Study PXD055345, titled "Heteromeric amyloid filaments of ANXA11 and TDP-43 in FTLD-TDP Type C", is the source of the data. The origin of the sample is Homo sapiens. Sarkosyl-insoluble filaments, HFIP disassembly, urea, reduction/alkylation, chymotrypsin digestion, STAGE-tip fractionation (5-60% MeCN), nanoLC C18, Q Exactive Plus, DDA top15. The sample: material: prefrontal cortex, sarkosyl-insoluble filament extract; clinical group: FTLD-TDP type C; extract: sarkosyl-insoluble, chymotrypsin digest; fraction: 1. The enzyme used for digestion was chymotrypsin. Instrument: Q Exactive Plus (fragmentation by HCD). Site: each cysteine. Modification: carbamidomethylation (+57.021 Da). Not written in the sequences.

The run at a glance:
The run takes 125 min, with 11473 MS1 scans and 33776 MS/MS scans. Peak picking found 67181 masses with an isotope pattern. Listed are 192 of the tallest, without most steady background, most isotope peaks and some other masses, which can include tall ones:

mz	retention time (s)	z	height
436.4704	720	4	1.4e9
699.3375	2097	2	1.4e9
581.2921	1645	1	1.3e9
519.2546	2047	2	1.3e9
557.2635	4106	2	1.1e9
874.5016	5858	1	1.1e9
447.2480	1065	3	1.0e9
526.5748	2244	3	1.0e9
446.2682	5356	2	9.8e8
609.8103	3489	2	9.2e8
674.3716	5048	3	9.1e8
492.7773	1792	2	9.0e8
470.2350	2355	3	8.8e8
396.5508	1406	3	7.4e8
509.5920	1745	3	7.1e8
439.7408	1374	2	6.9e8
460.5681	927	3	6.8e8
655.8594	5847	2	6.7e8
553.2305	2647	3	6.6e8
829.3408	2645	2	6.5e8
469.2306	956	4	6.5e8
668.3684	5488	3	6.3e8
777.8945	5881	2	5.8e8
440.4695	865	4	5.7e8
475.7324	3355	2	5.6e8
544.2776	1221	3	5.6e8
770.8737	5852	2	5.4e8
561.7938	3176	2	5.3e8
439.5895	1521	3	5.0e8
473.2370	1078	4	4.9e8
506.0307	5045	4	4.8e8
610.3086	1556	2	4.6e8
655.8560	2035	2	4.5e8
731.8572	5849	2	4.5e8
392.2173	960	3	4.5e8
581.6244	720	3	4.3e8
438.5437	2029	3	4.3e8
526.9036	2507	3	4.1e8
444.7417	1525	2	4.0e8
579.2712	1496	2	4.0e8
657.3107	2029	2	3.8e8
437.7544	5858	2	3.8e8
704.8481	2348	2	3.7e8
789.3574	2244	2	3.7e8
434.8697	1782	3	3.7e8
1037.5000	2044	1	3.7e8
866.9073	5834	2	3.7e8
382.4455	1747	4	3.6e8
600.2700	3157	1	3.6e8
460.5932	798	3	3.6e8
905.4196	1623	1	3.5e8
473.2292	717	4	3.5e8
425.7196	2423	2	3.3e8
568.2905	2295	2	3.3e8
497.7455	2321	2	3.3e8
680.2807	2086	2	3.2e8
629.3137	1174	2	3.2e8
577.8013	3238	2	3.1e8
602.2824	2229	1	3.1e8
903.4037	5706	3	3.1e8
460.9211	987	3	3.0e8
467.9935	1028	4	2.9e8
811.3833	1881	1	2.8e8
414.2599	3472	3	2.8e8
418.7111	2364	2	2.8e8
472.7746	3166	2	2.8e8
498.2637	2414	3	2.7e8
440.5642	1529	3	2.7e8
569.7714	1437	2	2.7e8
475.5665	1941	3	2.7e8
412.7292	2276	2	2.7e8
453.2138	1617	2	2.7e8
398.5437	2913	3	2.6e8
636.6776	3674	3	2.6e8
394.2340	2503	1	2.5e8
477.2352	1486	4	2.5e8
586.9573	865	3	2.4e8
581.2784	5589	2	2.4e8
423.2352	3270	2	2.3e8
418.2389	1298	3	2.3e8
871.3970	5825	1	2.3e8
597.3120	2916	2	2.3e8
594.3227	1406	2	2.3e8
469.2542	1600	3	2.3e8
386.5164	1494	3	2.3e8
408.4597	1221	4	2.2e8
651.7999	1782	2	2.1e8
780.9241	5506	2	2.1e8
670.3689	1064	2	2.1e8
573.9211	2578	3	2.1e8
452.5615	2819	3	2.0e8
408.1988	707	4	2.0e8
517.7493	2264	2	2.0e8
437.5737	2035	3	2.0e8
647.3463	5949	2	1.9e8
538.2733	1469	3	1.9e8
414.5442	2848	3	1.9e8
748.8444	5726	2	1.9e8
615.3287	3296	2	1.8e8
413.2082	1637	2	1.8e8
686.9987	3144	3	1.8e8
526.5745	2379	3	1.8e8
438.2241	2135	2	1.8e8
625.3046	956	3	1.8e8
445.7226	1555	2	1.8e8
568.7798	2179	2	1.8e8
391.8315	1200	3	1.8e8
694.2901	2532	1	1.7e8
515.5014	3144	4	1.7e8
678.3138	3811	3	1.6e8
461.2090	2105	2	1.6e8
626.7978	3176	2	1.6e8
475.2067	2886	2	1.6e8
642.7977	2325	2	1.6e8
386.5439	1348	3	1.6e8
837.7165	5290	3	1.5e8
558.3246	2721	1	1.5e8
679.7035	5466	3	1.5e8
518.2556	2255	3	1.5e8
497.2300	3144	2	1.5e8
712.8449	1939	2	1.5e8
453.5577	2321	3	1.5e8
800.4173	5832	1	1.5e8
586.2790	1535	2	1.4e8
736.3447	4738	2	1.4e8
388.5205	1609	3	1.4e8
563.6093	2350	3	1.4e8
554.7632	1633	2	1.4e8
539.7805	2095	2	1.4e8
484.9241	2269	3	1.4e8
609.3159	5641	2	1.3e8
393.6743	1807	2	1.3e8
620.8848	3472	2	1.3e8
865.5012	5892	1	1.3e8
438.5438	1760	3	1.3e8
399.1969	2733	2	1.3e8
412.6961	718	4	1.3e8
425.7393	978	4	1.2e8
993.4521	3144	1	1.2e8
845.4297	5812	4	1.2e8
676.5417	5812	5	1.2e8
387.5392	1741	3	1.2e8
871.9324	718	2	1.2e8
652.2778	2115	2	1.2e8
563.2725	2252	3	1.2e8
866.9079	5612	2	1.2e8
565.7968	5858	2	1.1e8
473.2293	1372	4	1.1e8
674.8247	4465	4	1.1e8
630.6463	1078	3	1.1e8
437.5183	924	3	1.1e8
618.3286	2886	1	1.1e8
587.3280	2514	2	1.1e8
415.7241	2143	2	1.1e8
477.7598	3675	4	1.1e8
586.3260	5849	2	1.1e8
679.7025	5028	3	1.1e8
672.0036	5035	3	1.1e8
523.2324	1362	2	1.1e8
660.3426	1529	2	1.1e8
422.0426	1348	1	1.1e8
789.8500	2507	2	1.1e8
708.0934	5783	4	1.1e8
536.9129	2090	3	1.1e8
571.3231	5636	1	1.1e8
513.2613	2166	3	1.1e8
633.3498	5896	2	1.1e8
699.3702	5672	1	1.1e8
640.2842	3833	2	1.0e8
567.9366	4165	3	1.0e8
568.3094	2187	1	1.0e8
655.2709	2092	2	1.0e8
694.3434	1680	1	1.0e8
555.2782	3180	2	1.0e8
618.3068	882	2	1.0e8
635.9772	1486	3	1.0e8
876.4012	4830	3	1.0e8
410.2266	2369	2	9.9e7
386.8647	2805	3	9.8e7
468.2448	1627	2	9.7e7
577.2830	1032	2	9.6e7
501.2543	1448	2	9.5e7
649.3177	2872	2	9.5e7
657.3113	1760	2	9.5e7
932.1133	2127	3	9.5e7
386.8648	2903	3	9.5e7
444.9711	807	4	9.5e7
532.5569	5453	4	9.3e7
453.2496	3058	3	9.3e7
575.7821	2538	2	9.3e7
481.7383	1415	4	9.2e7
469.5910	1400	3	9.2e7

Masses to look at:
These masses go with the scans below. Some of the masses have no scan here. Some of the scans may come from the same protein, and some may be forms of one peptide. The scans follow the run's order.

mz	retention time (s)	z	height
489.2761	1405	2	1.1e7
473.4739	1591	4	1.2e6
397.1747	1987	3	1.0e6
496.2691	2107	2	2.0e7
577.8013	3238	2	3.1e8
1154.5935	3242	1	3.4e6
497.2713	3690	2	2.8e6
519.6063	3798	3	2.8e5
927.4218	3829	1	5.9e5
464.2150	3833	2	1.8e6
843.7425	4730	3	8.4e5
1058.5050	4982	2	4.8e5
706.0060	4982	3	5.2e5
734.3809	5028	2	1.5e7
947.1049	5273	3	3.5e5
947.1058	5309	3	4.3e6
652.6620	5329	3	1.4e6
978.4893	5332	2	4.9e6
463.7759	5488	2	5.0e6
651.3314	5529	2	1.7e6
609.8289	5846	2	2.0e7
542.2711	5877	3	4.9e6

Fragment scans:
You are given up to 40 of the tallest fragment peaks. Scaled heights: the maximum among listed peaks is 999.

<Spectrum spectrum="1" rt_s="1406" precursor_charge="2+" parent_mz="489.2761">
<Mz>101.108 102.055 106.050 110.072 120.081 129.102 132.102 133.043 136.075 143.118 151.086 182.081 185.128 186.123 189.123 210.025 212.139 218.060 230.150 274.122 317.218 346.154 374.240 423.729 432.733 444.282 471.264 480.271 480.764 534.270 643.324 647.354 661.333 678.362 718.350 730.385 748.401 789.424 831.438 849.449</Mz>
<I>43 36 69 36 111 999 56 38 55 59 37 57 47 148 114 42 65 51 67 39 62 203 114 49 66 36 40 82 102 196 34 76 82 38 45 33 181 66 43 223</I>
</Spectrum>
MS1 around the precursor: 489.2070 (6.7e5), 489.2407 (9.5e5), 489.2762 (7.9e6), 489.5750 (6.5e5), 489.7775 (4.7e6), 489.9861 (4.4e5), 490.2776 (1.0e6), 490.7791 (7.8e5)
Peak identities: y1 132.102 | y2 189.123 | y3 317.218 | y4 374.240 | y5 534.270 | y6 647.354 | y7 748.401 | y8 849.449 | b2 230.150 | b4 444.282 | b6 661.333 | b7 789.424 | b8(2+) 423.729 | y7-H2O 730.385 | y8-H2O 831.438 | b2-H2O 212.139 | b6-H2O 643.324 | a1 101.108 | parent-H2O(2+) 480.271 | parent-NH3(2+) 480.764 | GK internal 186.123 | CG internal 218.060 | IC internal 274.122 | CGK internal 346.154 | imm C(cam) 133.043
ID: KTTICGKGL [0.99]
Protein: Myelin proteolipid protein (PLP1, P60201)

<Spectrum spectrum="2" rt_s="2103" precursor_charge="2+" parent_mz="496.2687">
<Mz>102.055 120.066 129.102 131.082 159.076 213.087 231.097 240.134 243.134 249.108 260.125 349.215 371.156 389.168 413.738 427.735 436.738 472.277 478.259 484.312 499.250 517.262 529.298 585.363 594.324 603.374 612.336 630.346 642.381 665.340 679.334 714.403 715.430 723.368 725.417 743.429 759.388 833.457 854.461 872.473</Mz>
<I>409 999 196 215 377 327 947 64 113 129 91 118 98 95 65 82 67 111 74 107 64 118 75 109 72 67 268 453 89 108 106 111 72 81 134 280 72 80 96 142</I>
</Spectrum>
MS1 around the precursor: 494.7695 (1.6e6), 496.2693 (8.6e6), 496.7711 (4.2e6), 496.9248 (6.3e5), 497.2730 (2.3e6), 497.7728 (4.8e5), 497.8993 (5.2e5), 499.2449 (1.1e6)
Peak identities: y1 120.066 | y2 249.108 | y5 603.374 | y7 833.457 | b2 159.076 | b3 260.125 | b4 389.168 | b5 517.262 | b6 630.346 | b7 743.429 | b8 872.473 | b8(2+) 436.738 | y1-H2O 102.055 | y2-H2O 231.097 | y5-H2O 585.363 | y6-H2O 714.403 | b4-H2O 371.156 | b5-H2O 499.250 | b6-H2O 612.336 | b7-H2O 725.417 | b8-H2O 854.461 | b8-H2O(2+) 427.735 | a2 131.082 | IE internal 243.134 | TEKL internal 472.277 | EKLI internal 484.312
ID: TGTEKLIET [0.99]
Protein: Myelin proteolipid protein (PLP1, P60201)

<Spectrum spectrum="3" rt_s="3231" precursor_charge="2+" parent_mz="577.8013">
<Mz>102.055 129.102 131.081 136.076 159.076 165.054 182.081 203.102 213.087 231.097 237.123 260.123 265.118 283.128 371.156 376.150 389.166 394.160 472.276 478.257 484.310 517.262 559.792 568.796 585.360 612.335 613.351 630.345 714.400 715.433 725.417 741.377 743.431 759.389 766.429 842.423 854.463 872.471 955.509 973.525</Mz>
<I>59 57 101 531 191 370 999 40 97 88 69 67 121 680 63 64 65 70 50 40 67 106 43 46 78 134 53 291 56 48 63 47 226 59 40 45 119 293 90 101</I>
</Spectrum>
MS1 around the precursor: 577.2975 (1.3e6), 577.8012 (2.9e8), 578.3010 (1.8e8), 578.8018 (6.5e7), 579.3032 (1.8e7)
Against scan 2, the neutral mass is about 163.07 Da heavier. The peaks in common include scan 2's b2, b3, b4, b5, b6, b7 and b8. Moved by the same mass: scan 2's y1 to 283.128 (y2 here), y5 to 766.429 (y6 here).
Peak identities: y1 182.081 | y2 283.128 | y6 766.429 | b2 159.076 | b3 260.123 | b4 389.166 | b5 517.262 | b6 630.345 | b7 743.431 | b8 872.471 | b9 973.525 | y2-H2O 265.118 | y3-H2O 394.160 | b4-H2O 371.156 | b6-H2O 612.335 | b7-H2O 725.417 | b8-H2O 854.463 | b9-H2O 955.509 | b9-H2O(2+) 478.257 | a2 131.081 | a7 715.433 | parent-H2O(2+) 568.796 | TE-CO internal 203.102 | TE-H2O internal 213.087 | TE internal 231.097 | TEKL internal 472.276 | EKLI internal 484.310 | imm E 102.055 | imm Y 136.076
ID: TGTEKLIETY [0.99]
Protein: Myelin proteolipid protein (PLP1, P60201)

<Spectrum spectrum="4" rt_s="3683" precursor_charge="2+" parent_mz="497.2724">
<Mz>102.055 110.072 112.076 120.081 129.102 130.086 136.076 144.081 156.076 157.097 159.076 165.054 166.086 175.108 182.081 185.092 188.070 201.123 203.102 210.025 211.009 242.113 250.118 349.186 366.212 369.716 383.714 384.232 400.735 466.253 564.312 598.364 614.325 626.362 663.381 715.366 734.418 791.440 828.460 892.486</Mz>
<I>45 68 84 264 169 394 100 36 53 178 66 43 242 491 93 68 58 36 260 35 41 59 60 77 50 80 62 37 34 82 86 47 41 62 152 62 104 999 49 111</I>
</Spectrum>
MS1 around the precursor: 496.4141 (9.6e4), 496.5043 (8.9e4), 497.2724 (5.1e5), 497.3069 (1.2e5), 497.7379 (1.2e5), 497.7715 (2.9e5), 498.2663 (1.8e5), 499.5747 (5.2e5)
Peak identities: y1 166.086 | y4 564.312 | y5 663.381 | y6 734.418 | y7 791.440 | y8 892.486 | b2 203.102 | b7 715.366 | b8 828.460 | b2-H2O 185.092 | b3-H2O 242.113 | b7-H2O(2+) 349.186 | a2 175.108 | TG internal 159.076 | GAVR internal 384.232 | imm F 120.081
ID: TTGAVRQ[Deamidated]IF [0.99]
Protein: Myelin proteolipid protein (PLP1, P60201)

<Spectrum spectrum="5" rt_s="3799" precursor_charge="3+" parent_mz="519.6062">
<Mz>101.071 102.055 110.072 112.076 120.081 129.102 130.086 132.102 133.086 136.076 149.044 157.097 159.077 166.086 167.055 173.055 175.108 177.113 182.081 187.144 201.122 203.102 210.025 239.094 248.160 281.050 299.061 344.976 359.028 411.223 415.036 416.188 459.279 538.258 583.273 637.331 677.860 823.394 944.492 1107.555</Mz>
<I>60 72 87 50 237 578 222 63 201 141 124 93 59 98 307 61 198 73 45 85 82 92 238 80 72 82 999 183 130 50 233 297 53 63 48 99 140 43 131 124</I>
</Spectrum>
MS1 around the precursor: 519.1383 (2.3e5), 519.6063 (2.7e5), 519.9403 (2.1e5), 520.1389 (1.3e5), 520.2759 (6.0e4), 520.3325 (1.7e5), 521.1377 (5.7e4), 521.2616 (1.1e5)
Peak identities: y2 248.160 | y3 411.223 | y5 583.273 | y12(2+) 677.860 | b2 203.102 | y1-H2O 102.055 | a2 175.108 | imm Q 101.071 | imm F 120.081 | imm Y 136.076
ID: TTGAVRQIFGDYKT [0.90]
Protein: Myelin proteolipid protein (PLP1, P60201)

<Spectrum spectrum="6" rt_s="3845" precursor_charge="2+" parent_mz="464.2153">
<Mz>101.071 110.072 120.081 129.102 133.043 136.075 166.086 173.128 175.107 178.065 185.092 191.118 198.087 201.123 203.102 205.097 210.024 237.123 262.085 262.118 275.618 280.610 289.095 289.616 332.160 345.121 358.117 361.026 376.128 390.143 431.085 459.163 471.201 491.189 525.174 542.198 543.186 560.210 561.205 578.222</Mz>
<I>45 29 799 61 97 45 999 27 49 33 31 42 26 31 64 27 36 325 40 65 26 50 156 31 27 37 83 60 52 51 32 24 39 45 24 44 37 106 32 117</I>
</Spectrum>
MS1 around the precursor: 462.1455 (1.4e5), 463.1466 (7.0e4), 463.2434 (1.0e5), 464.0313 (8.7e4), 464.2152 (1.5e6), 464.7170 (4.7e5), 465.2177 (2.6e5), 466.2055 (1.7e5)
Peak identities: y1 166.086 | y2 237.123 | b2 203.102 | b4 491.189 | b5 578.222 | b2-H2O 185.092 | b3-H2O 345.121 | b5-H2O 560.210 | a2 175.107 | SI-CO internal 173.128 | SI internal 201.123 | TC internal 262.085 | CQ internal 289.095 | CQS-H2O internal 358.117 | CQS internal 376.128 | TCQ internal 390.143 | imm Q 101.071 | imm F 120.081 | imm C(cam) 133.043
ID: TTCQSIAF [0.99]
Protein: Myelin proteolipid protein (PLP1, P60201)

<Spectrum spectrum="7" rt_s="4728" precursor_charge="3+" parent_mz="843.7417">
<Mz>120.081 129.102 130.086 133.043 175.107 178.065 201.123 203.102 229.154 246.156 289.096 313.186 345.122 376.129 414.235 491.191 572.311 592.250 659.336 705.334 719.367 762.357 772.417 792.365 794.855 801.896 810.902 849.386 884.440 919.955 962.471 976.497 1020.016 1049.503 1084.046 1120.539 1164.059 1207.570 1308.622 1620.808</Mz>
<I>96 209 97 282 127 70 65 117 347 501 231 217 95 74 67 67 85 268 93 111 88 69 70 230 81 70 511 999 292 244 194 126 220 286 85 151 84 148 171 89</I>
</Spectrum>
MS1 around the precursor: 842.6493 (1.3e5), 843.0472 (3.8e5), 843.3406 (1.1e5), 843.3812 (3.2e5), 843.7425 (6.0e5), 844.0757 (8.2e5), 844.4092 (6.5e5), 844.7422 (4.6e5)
Peak identities: y2 246.156 | y5 592.250 | y6 705.334 | y7 792.365 | y8 849.386 | y9 962.471 | y10 1049.503 | y11 1120.539 | y12 1207.570 | y13 1308.622 | y16 1620.808 | y16(2+) 810.902 | y17(2+) 884.440 | y18(2+) 919.955 | y19(2+) 976.497 | y20(2+) 1020.016 | y21(2+) 1084.046 | y22(2+) 1164.059 | b2 203.102 | b4 491.191 | y16-H2O(2+) 801.896 | b3-H2O 345.122 | a2 175.107 | SI internal 201.123 | CQ internal 289.096 | PSK internal 313.186 | CQS internal 376.129 | PSKT internal 414.235 | imm F 120.081 | imm C(cam) 133.043
ID: TTCQSIAFPSKTSASIGSLCADAR [0.99]
Protein: Myelin proteolipid protein (PLP1, P60201)

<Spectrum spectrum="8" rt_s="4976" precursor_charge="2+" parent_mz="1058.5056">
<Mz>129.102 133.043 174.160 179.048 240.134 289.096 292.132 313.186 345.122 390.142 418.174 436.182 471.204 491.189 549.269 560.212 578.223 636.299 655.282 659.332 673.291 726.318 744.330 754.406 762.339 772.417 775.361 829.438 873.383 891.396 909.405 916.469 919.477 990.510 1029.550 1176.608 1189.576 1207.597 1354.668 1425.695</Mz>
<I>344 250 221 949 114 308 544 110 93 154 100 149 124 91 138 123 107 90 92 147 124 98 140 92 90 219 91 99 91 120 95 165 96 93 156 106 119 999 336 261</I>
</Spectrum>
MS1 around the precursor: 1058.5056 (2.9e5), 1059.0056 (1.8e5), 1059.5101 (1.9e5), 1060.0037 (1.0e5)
Relative to scan 7, this peptide measures about 413.21 Da lighter. The peaks in common include scan 7's b4. Shifted by that mass: scan 7's y5 to 179.048 (y1 here), y6 to 292.132 (y2 here), y8 to 436.182 (y4 here), y9 to 549.269 (y5 here), y10 to 636.299 (y6 here).
Peak identities: y1 179.048 | y2 292.132 | y4 436.182 | y5 549.269 | y6 636.299 | y12 1207.597 | y13 1354.668 | y14 1425.695 | b4 491.189 | b5 578.223 | b7 762.339 | b8 909.405 | y4-H2O 418.174 | y12-H2O 1189.576 | b3-H2O 345.122 | b5-H2O 560.212 | b6-H2O 673.291 | b7-H2O 744.330 | b8-H2O 891.396 | b15-H2O(2+) 775.361 | CQ internal 289.096 | PSK internal 313.186 | TCQ internal 390.142 | imm C(cam) 133.043
ID: TTCQSIAFPSKTSASIGSLC [0.99]
Protein: Myelin proteolipid protein (PLP1, P60201)

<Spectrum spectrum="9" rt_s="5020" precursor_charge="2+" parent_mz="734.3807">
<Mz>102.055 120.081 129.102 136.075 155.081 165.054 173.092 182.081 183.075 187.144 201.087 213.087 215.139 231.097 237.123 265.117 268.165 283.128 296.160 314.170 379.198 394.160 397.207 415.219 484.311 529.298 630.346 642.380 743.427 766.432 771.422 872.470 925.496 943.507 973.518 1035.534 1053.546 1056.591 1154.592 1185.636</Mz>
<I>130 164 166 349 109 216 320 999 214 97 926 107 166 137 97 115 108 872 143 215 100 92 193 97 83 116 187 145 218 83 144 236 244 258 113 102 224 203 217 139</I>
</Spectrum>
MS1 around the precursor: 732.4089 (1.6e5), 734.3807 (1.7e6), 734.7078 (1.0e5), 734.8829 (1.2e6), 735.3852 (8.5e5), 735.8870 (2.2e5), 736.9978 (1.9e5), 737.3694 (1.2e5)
Relative to scan 3, the neutral mass is about 313.16 Da heavier. The peaks in common include scan 3's y1, y2 and y6. Moved by the same mass: scan 3's b6 to 943.507 (b9 here), b7 to 1056.591 (b10 here), b8 to 1185.636 (b11 here).
Peak identities: y1 182.081 | y2 283.128 | y6 766.432 | y9 1053.546 | y10 1154.592 | b2 201.087 | b3 314.170 | b4 415.219 | b9 943.507 | b10 1056.591 | b11 1185.636 | y2-H2O 265.117 | y3-H2O 394.160 | y9-H2O 1035.534 | b2-H2O 183.075 | b3-H2O 296.160 | b4-H2O 397.207 | b9-H2O 925.496 | a1 102.055 | a2 173.092 | LT-CO internal 187.144 | TE-H2O internal 213.087 | LT internal 215.139 | TE internal 231.097 | EKLI internal 484.311 | imm Y 136.075
ID: EALTGTEKLIETY [0.99]
Protein: Myelin proteolipid protein (PLP1, P60201)

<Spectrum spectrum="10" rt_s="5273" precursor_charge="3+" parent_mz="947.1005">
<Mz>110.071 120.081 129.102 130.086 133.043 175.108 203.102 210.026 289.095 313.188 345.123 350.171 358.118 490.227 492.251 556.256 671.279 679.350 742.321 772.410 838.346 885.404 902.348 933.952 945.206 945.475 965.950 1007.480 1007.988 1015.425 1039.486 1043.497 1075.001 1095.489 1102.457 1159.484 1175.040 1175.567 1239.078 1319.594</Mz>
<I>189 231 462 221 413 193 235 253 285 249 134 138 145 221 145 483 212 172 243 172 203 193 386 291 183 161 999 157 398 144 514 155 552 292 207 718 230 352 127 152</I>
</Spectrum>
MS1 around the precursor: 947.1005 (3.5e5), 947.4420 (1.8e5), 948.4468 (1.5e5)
Compared with scan 7, the neutral mass is about 310.08 Da heavier. The peaks in common include scan 7's b2. Shifted by that mass, divided by the ion's charge: scan 7's y5 to 902.348 (y7 here), y6 to 1015.425 (y8 here), y7 to 1102.457 (y9 here), y8 to 1159.484 (y10 here), y16(2+) to 965.950 (y18(2+) here).
Peak identities: y4 556.256 | y5 671.279 | y6 742.321 | y7 902.348 | y8 1015.425 | y9 1102.457 | y10 1159.484 | y18(2+) 965.950 | y19(2+) 1039.486 | y20(2+) 1075.001 | y23(2+) 1239.078 | b2 203.102 | y7-CH4SO 838.346 | y10-CH4SO 1095.489 | y18-CH4SO(2+) 933.952 | y19-CH4SO(2+) 1007.480 | b3-H2O 345.123 | a2 175.108 | CQ internal 289.095 | PSK internal 313.188 | imm F 120.081 | imm C(cam) 133.043
ID: TTCQSIAFPSKTSASIGSLCADARM[Oxidation]Y [0.90]
Protein: Myelin proteolipid protein (PLP1, P60201)

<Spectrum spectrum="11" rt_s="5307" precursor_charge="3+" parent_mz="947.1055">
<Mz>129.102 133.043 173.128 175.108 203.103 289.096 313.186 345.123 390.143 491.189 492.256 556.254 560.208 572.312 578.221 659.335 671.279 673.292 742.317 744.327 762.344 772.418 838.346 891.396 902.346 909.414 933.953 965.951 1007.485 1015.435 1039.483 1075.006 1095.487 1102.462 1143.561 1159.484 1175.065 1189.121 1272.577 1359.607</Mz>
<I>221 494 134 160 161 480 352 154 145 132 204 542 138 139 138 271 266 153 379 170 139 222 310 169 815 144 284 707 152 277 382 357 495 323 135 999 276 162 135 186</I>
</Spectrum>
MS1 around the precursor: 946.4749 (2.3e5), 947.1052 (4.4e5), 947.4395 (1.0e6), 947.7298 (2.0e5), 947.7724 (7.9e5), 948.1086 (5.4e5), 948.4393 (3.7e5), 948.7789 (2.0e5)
The same precursor as scan 10. Recurring here: that scan's y6, y7, y8, y9, y10, y18(2+), y19(2+) and y20(2+).
Peak identities: y4 556.254 | y5 671.279 | y6 742.317 | y7 902.346 | y8 1015.435 | y9 1102.462 | y10 1159.484 | y11 1272.577 | y12 1359.607 | y18(2+) 965.951 | y19(2+) 1039.483 | y20(2+) 1075.006 | y22(2+) 1175.065 | b2 203.103 | b4 491.189 | b5 578.221 | b7 762.344 | b8 909.414 | y4-CH4SO 492.256 | y7-CH4SO 838.346 | y10-CH4SO 1095.487 | y18-CH4SO(2+) 933.953 | y19-CH4SO(2+) 1007.485 | b3-H2O 345.123 | b5-H2O 560.208 | b6-H2O 673.292 | b7-H2O 744.327 | b8-H2O 891.396 | a2 175.108 | CQ internal 289.096 | PSK internal 313.186 | TCQ internal 390.143 | imm C(cam) 133.043
ID: TTCQSIAFPSKTSASIGSLCADARM[Oxidation]Y [0.99]
Protein: Myelin proteolipid protein (PLP1, P60201)

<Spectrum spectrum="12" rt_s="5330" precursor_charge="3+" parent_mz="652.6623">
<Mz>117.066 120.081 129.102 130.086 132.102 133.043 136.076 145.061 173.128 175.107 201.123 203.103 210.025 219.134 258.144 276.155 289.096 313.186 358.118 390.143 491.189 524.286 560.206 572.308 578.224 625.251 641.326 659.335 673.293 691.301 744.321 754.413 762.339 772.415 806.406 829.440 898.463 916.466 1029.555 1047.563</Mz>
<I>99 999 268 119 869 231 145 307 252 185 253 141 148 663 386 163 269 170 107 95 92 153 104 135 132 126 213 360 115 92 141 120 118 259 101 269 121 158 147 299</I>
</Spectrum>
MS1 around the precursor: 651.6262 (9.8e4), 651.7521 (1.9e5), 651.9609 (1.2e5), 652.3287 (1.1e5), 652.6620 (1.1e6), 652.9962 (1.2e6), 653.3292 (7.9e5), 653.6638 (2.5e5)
Relative to scan 8, the neutral mass is about 160.03 Da lighter. Recurring here: that scan's b4, b5 and b7. Shifted by that mass: scan 8's y2 to 132.102 (y1 here), y4 to 276.155 (y3 here), y12 to 1047.563 (y11 here).
Peak identities: y1 132.102 | y2 219.134 | y3 276.155 | y11 1047.563 | y11(2+) 524.286 | b2 203.103 | b4 491.189 | b5 578.224 | b6 691.301 | b7 762.339 | y2-H2O 201.123 | y3-H2O 258.144 | y11-H2O 1029.555 | b5-H2O 560.206 | b6-H2O 673.293 | a2 175.107 | GS-CO internal 117.066 | GS internal 145.061 | CQ internal 289.096 | PSK internal 313.186 | TCQ internal 390.143 | imm F 120.081 | imm C(cam) 133.043
ID: TTCQSIAFPSKTSASIGSL [0.99]
Protein: Myelin proteolipid protein (PLP1, P60201)

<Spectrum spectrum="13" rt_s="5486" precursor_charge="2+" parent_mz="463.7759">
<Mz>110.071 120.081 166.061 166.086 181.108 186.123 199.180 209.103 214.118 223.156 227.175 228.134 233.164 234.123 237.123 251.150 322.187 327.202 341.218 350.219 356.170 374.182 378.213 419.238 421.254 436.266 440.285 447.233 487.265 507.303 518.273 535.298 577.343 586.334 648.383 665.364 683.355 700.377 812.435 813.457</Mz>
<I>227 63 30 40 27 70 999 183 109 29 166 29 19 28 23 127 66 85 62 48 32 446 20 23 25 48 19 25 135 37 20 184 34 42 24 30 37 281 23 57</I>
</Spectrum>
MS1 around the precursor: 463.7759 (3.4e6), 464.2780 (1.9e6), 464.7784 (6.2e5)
Peak identities: y1 166.086 | y2 237.123 | y3 374.182 | y4 487.265 | y5 586.334 | y6 700.377 | y7 813.457 | b2 227.175 | b3 341.218 | b4 440.285 | y3-H2O 356.170 | y6-NH3 683.355 | a2 199.180 | HA-CO internal 181.108 | NV-CO internal 186.123 | HA internal 209.103 | NV internal 214.118 | IH-CO internal 223.156 | IN internal 228.134 | IH internal 251.150 | IHA internal 322.187 | INV internal 327.202 | VIH internal 350.219 | VIHA internal 421.254 | imm H 110.071 | imm F 120.081
ID: LINVIHAF [0.99]
Protein: Myelin proteolipid protein (PLP1, P60201)

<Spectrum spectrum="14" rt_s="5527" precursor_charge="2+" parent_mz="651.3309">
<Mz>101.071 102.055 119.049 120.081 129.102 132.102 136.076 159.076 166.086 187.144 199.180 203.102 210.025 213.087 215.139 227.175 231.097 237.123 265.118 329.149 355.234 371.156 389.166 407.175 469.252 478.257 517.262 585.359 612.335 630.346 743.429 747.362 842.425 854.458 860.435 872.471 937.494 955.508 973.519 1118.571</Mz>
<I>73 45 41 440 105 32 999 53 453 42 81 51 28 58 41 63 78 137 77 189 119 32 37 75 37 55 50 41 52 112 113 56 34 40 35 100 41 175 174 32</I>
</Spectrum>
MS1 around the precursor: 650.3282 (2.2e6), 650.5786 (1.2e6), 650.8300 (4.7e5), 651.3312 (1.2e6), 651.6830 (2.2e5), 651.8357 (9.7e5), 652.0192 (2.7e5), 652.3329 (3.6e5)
Against scan 3, the neutral mass is about 147.06 Da heavier. The peaks in common include scan 3's b2, b4, b5, b6, b7, b8 and b9. Shifted by that mass: scan 3's y1 to 329.149 (y2 here).
Peak identities: y1 166.086 | y2 329.149 | b2 159.076 | b4 389.166 | b5 517.262 | b6 630.346 | b7 743.429 | b8 872.471 | b9 973.519 | b4-H2O 371.156 | b6-H2O 612.335 | b8-H2O 854.458 | b9-H2O 955.508 | b9-H2O(2+) 478.257 | b10-H2O 1118.571 | LI-CO internal 199.180 | TE-CO internal 203.102 | TE-H2O internal 213.087 | LI internal 227.175 | TE internal 231.097 | TY-CO internal 237.123 | TY internal 265.118 | imm E 102.055 | imm F 120.081 | imm Y 136.076
ID: TGTEKLIETYF [0.90]
Protein: Myelin proteolipid protein (PLP1, P60201)

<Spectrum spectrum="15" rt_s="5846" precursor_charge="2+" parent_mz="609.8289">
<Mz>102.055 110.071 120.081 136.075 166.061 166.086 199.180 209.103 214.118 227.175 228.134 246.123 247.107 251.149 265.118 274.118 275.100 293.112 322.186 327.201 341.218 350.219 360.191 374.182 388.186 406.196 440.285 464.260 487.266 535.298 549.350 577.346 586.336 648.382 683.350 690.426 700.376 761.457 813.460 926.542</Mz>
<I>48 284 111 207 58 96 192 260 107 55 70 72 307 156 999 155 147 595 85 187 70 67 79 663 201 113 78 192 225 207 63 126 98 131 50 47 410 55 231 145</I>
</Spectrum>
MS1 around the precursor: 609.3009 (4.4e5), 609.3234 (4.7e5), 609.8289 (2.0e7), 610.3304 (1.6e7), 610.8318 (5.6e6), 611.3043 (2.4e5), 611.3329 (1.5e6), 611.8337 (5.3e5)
Against scan 13, the neutral mass is about 292.11 Da heavier. The peaks in common include that scan's y1, y3, y4, y5, y6 and y7.
Peak identities: y1 166.086 | y3 374.182 | y4 487.266 | y5 586.336 | y6 700.376 | y7 813.460 | y8 926.542 | b2 293.112 | b3 406.196 | y6-NH3 683.350 | b2-H2O 275.100 | b3-H2O 388.186 | a1 102.055 | a2 265.118 | LI-CO internal 199.180 | HA internal 209.103 | NV internal 214.118 | LI internal 227.175 | IN internal 228.134 | IH internal 251.149 | IHA internal 322.186 | INV internal 327.201 | LIN internal 341.218 | VIH internal 350.219 | LINV internal 440.285 | NVIH internal 464.260 | imm H 110.071 | imm F 120.081 | imm Y 136.075
ID: EYLINVIHAF [0.99]
Protein: Myelin proteolipid protein (PLP1, P60201)

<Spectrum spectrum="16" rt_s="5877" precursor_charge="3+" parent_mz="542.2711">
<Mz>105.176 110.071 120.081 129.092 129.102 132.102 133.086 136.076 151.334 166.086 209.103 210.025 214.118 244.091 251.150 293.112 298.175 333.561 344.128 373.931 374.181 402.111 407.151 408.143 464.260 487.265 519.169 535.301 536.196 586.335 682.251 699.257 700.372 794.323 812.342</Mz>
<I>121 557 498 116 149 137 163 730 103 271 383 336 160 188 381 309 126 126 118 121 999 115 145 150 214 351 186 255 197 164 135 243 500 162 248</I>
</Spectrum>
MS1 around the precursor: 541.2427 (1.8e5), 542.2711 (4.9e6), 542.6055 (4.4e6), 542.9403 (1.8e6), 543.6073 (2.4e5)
Relative to scan 15, the neutral mass is about 406.15 Da heavier. Shared peaks include scan 15's y1, y3, y4, y5 and y6. Moved by the same mass: that scan's b2 to 699.257 (b5 here), b3 to 812.342 (b6 here).
Peak identities: y1 166.086 | y3 374.181 | y4 487.265 | y5 586.335 | y6 700.372 | b2 244.091 | b3 407.151 | b4 536.196 | b5 699.257 | b6 812.342 | b4-NH3 519.169 | b6-H2O 794.323 | HA internal 209.103 | NV internal 214.118 | IH internal 251.150 | YE internal 293.112 | NVIH internal 464.260 | imm H 110.071 | imm F 120.081 | imm Y 136.076
ID: QDYEYLINVIHAF [0.99]
Protein: Myelin proteolipid protein (PLP1, P60201)

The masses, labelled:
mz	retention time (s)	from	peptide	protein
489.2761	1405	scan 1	KTTICGKGL	PLP1
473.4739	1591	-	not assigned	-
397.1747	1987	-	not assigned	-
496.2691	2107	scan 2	TGTEKLIET	PLP1
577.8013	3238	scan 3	TGTEKLIETY	PLP1
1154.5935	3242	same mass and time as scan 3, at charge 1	TGTEKLIETY	PLP1
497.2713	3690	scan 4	TTGAVRQ[Deamidated]IF	PLP1
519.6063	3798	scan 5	TTGAVRQIFGDYKT	PLP1
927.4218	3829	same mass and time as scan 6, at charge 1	TTCQSIAF	PLP1
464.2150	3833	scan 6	TTCQSIAF	PLP1
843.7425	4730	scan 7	TTCQSIAFPSKTSASIGSLCADAR	PLP1
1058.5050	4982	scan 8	TTCQSIAFPSKTSASIGSLC	PLP1
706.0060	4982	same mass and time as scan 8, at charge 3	TTCQSIAFPSKTSASIGSLC	PLP1
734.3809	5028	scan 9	EALTGTEKLIETY	PLP1
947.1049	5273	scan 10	TTCQSIAFPSKTSASIGSLCADARM[Oxidation]Y	PLP1
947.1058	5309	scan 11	TTCQSIAFPSKTSASIGSLCADARM[Oxidation]Y	PLP1
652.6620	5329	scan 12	TTCQSIAFPSKTSASIGSL	PLP1
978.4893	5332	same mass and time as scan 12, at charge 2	TTCQSIAFPSKTSASIGSL	PLP1
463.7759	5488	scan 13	LINVIHAF	PLP1
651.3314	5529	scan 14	TGTEKLIETYF	PLP1
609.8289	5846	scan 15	EYLINVIHAF	PLP1
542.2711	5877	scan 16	QDYEYLINVIHAF	PLP1

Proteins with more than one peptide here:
- Scans 1, 2, 3, 4, 5, 6, 7, 8, 9, 10, 11, 12, 13, 14, 15 and 16: 15 peptides of Myelin proteolipid protein (PLP1, P60201). These scans cover residues 38-51, 56-68, 93-113 and 182-207 of its 277 residues.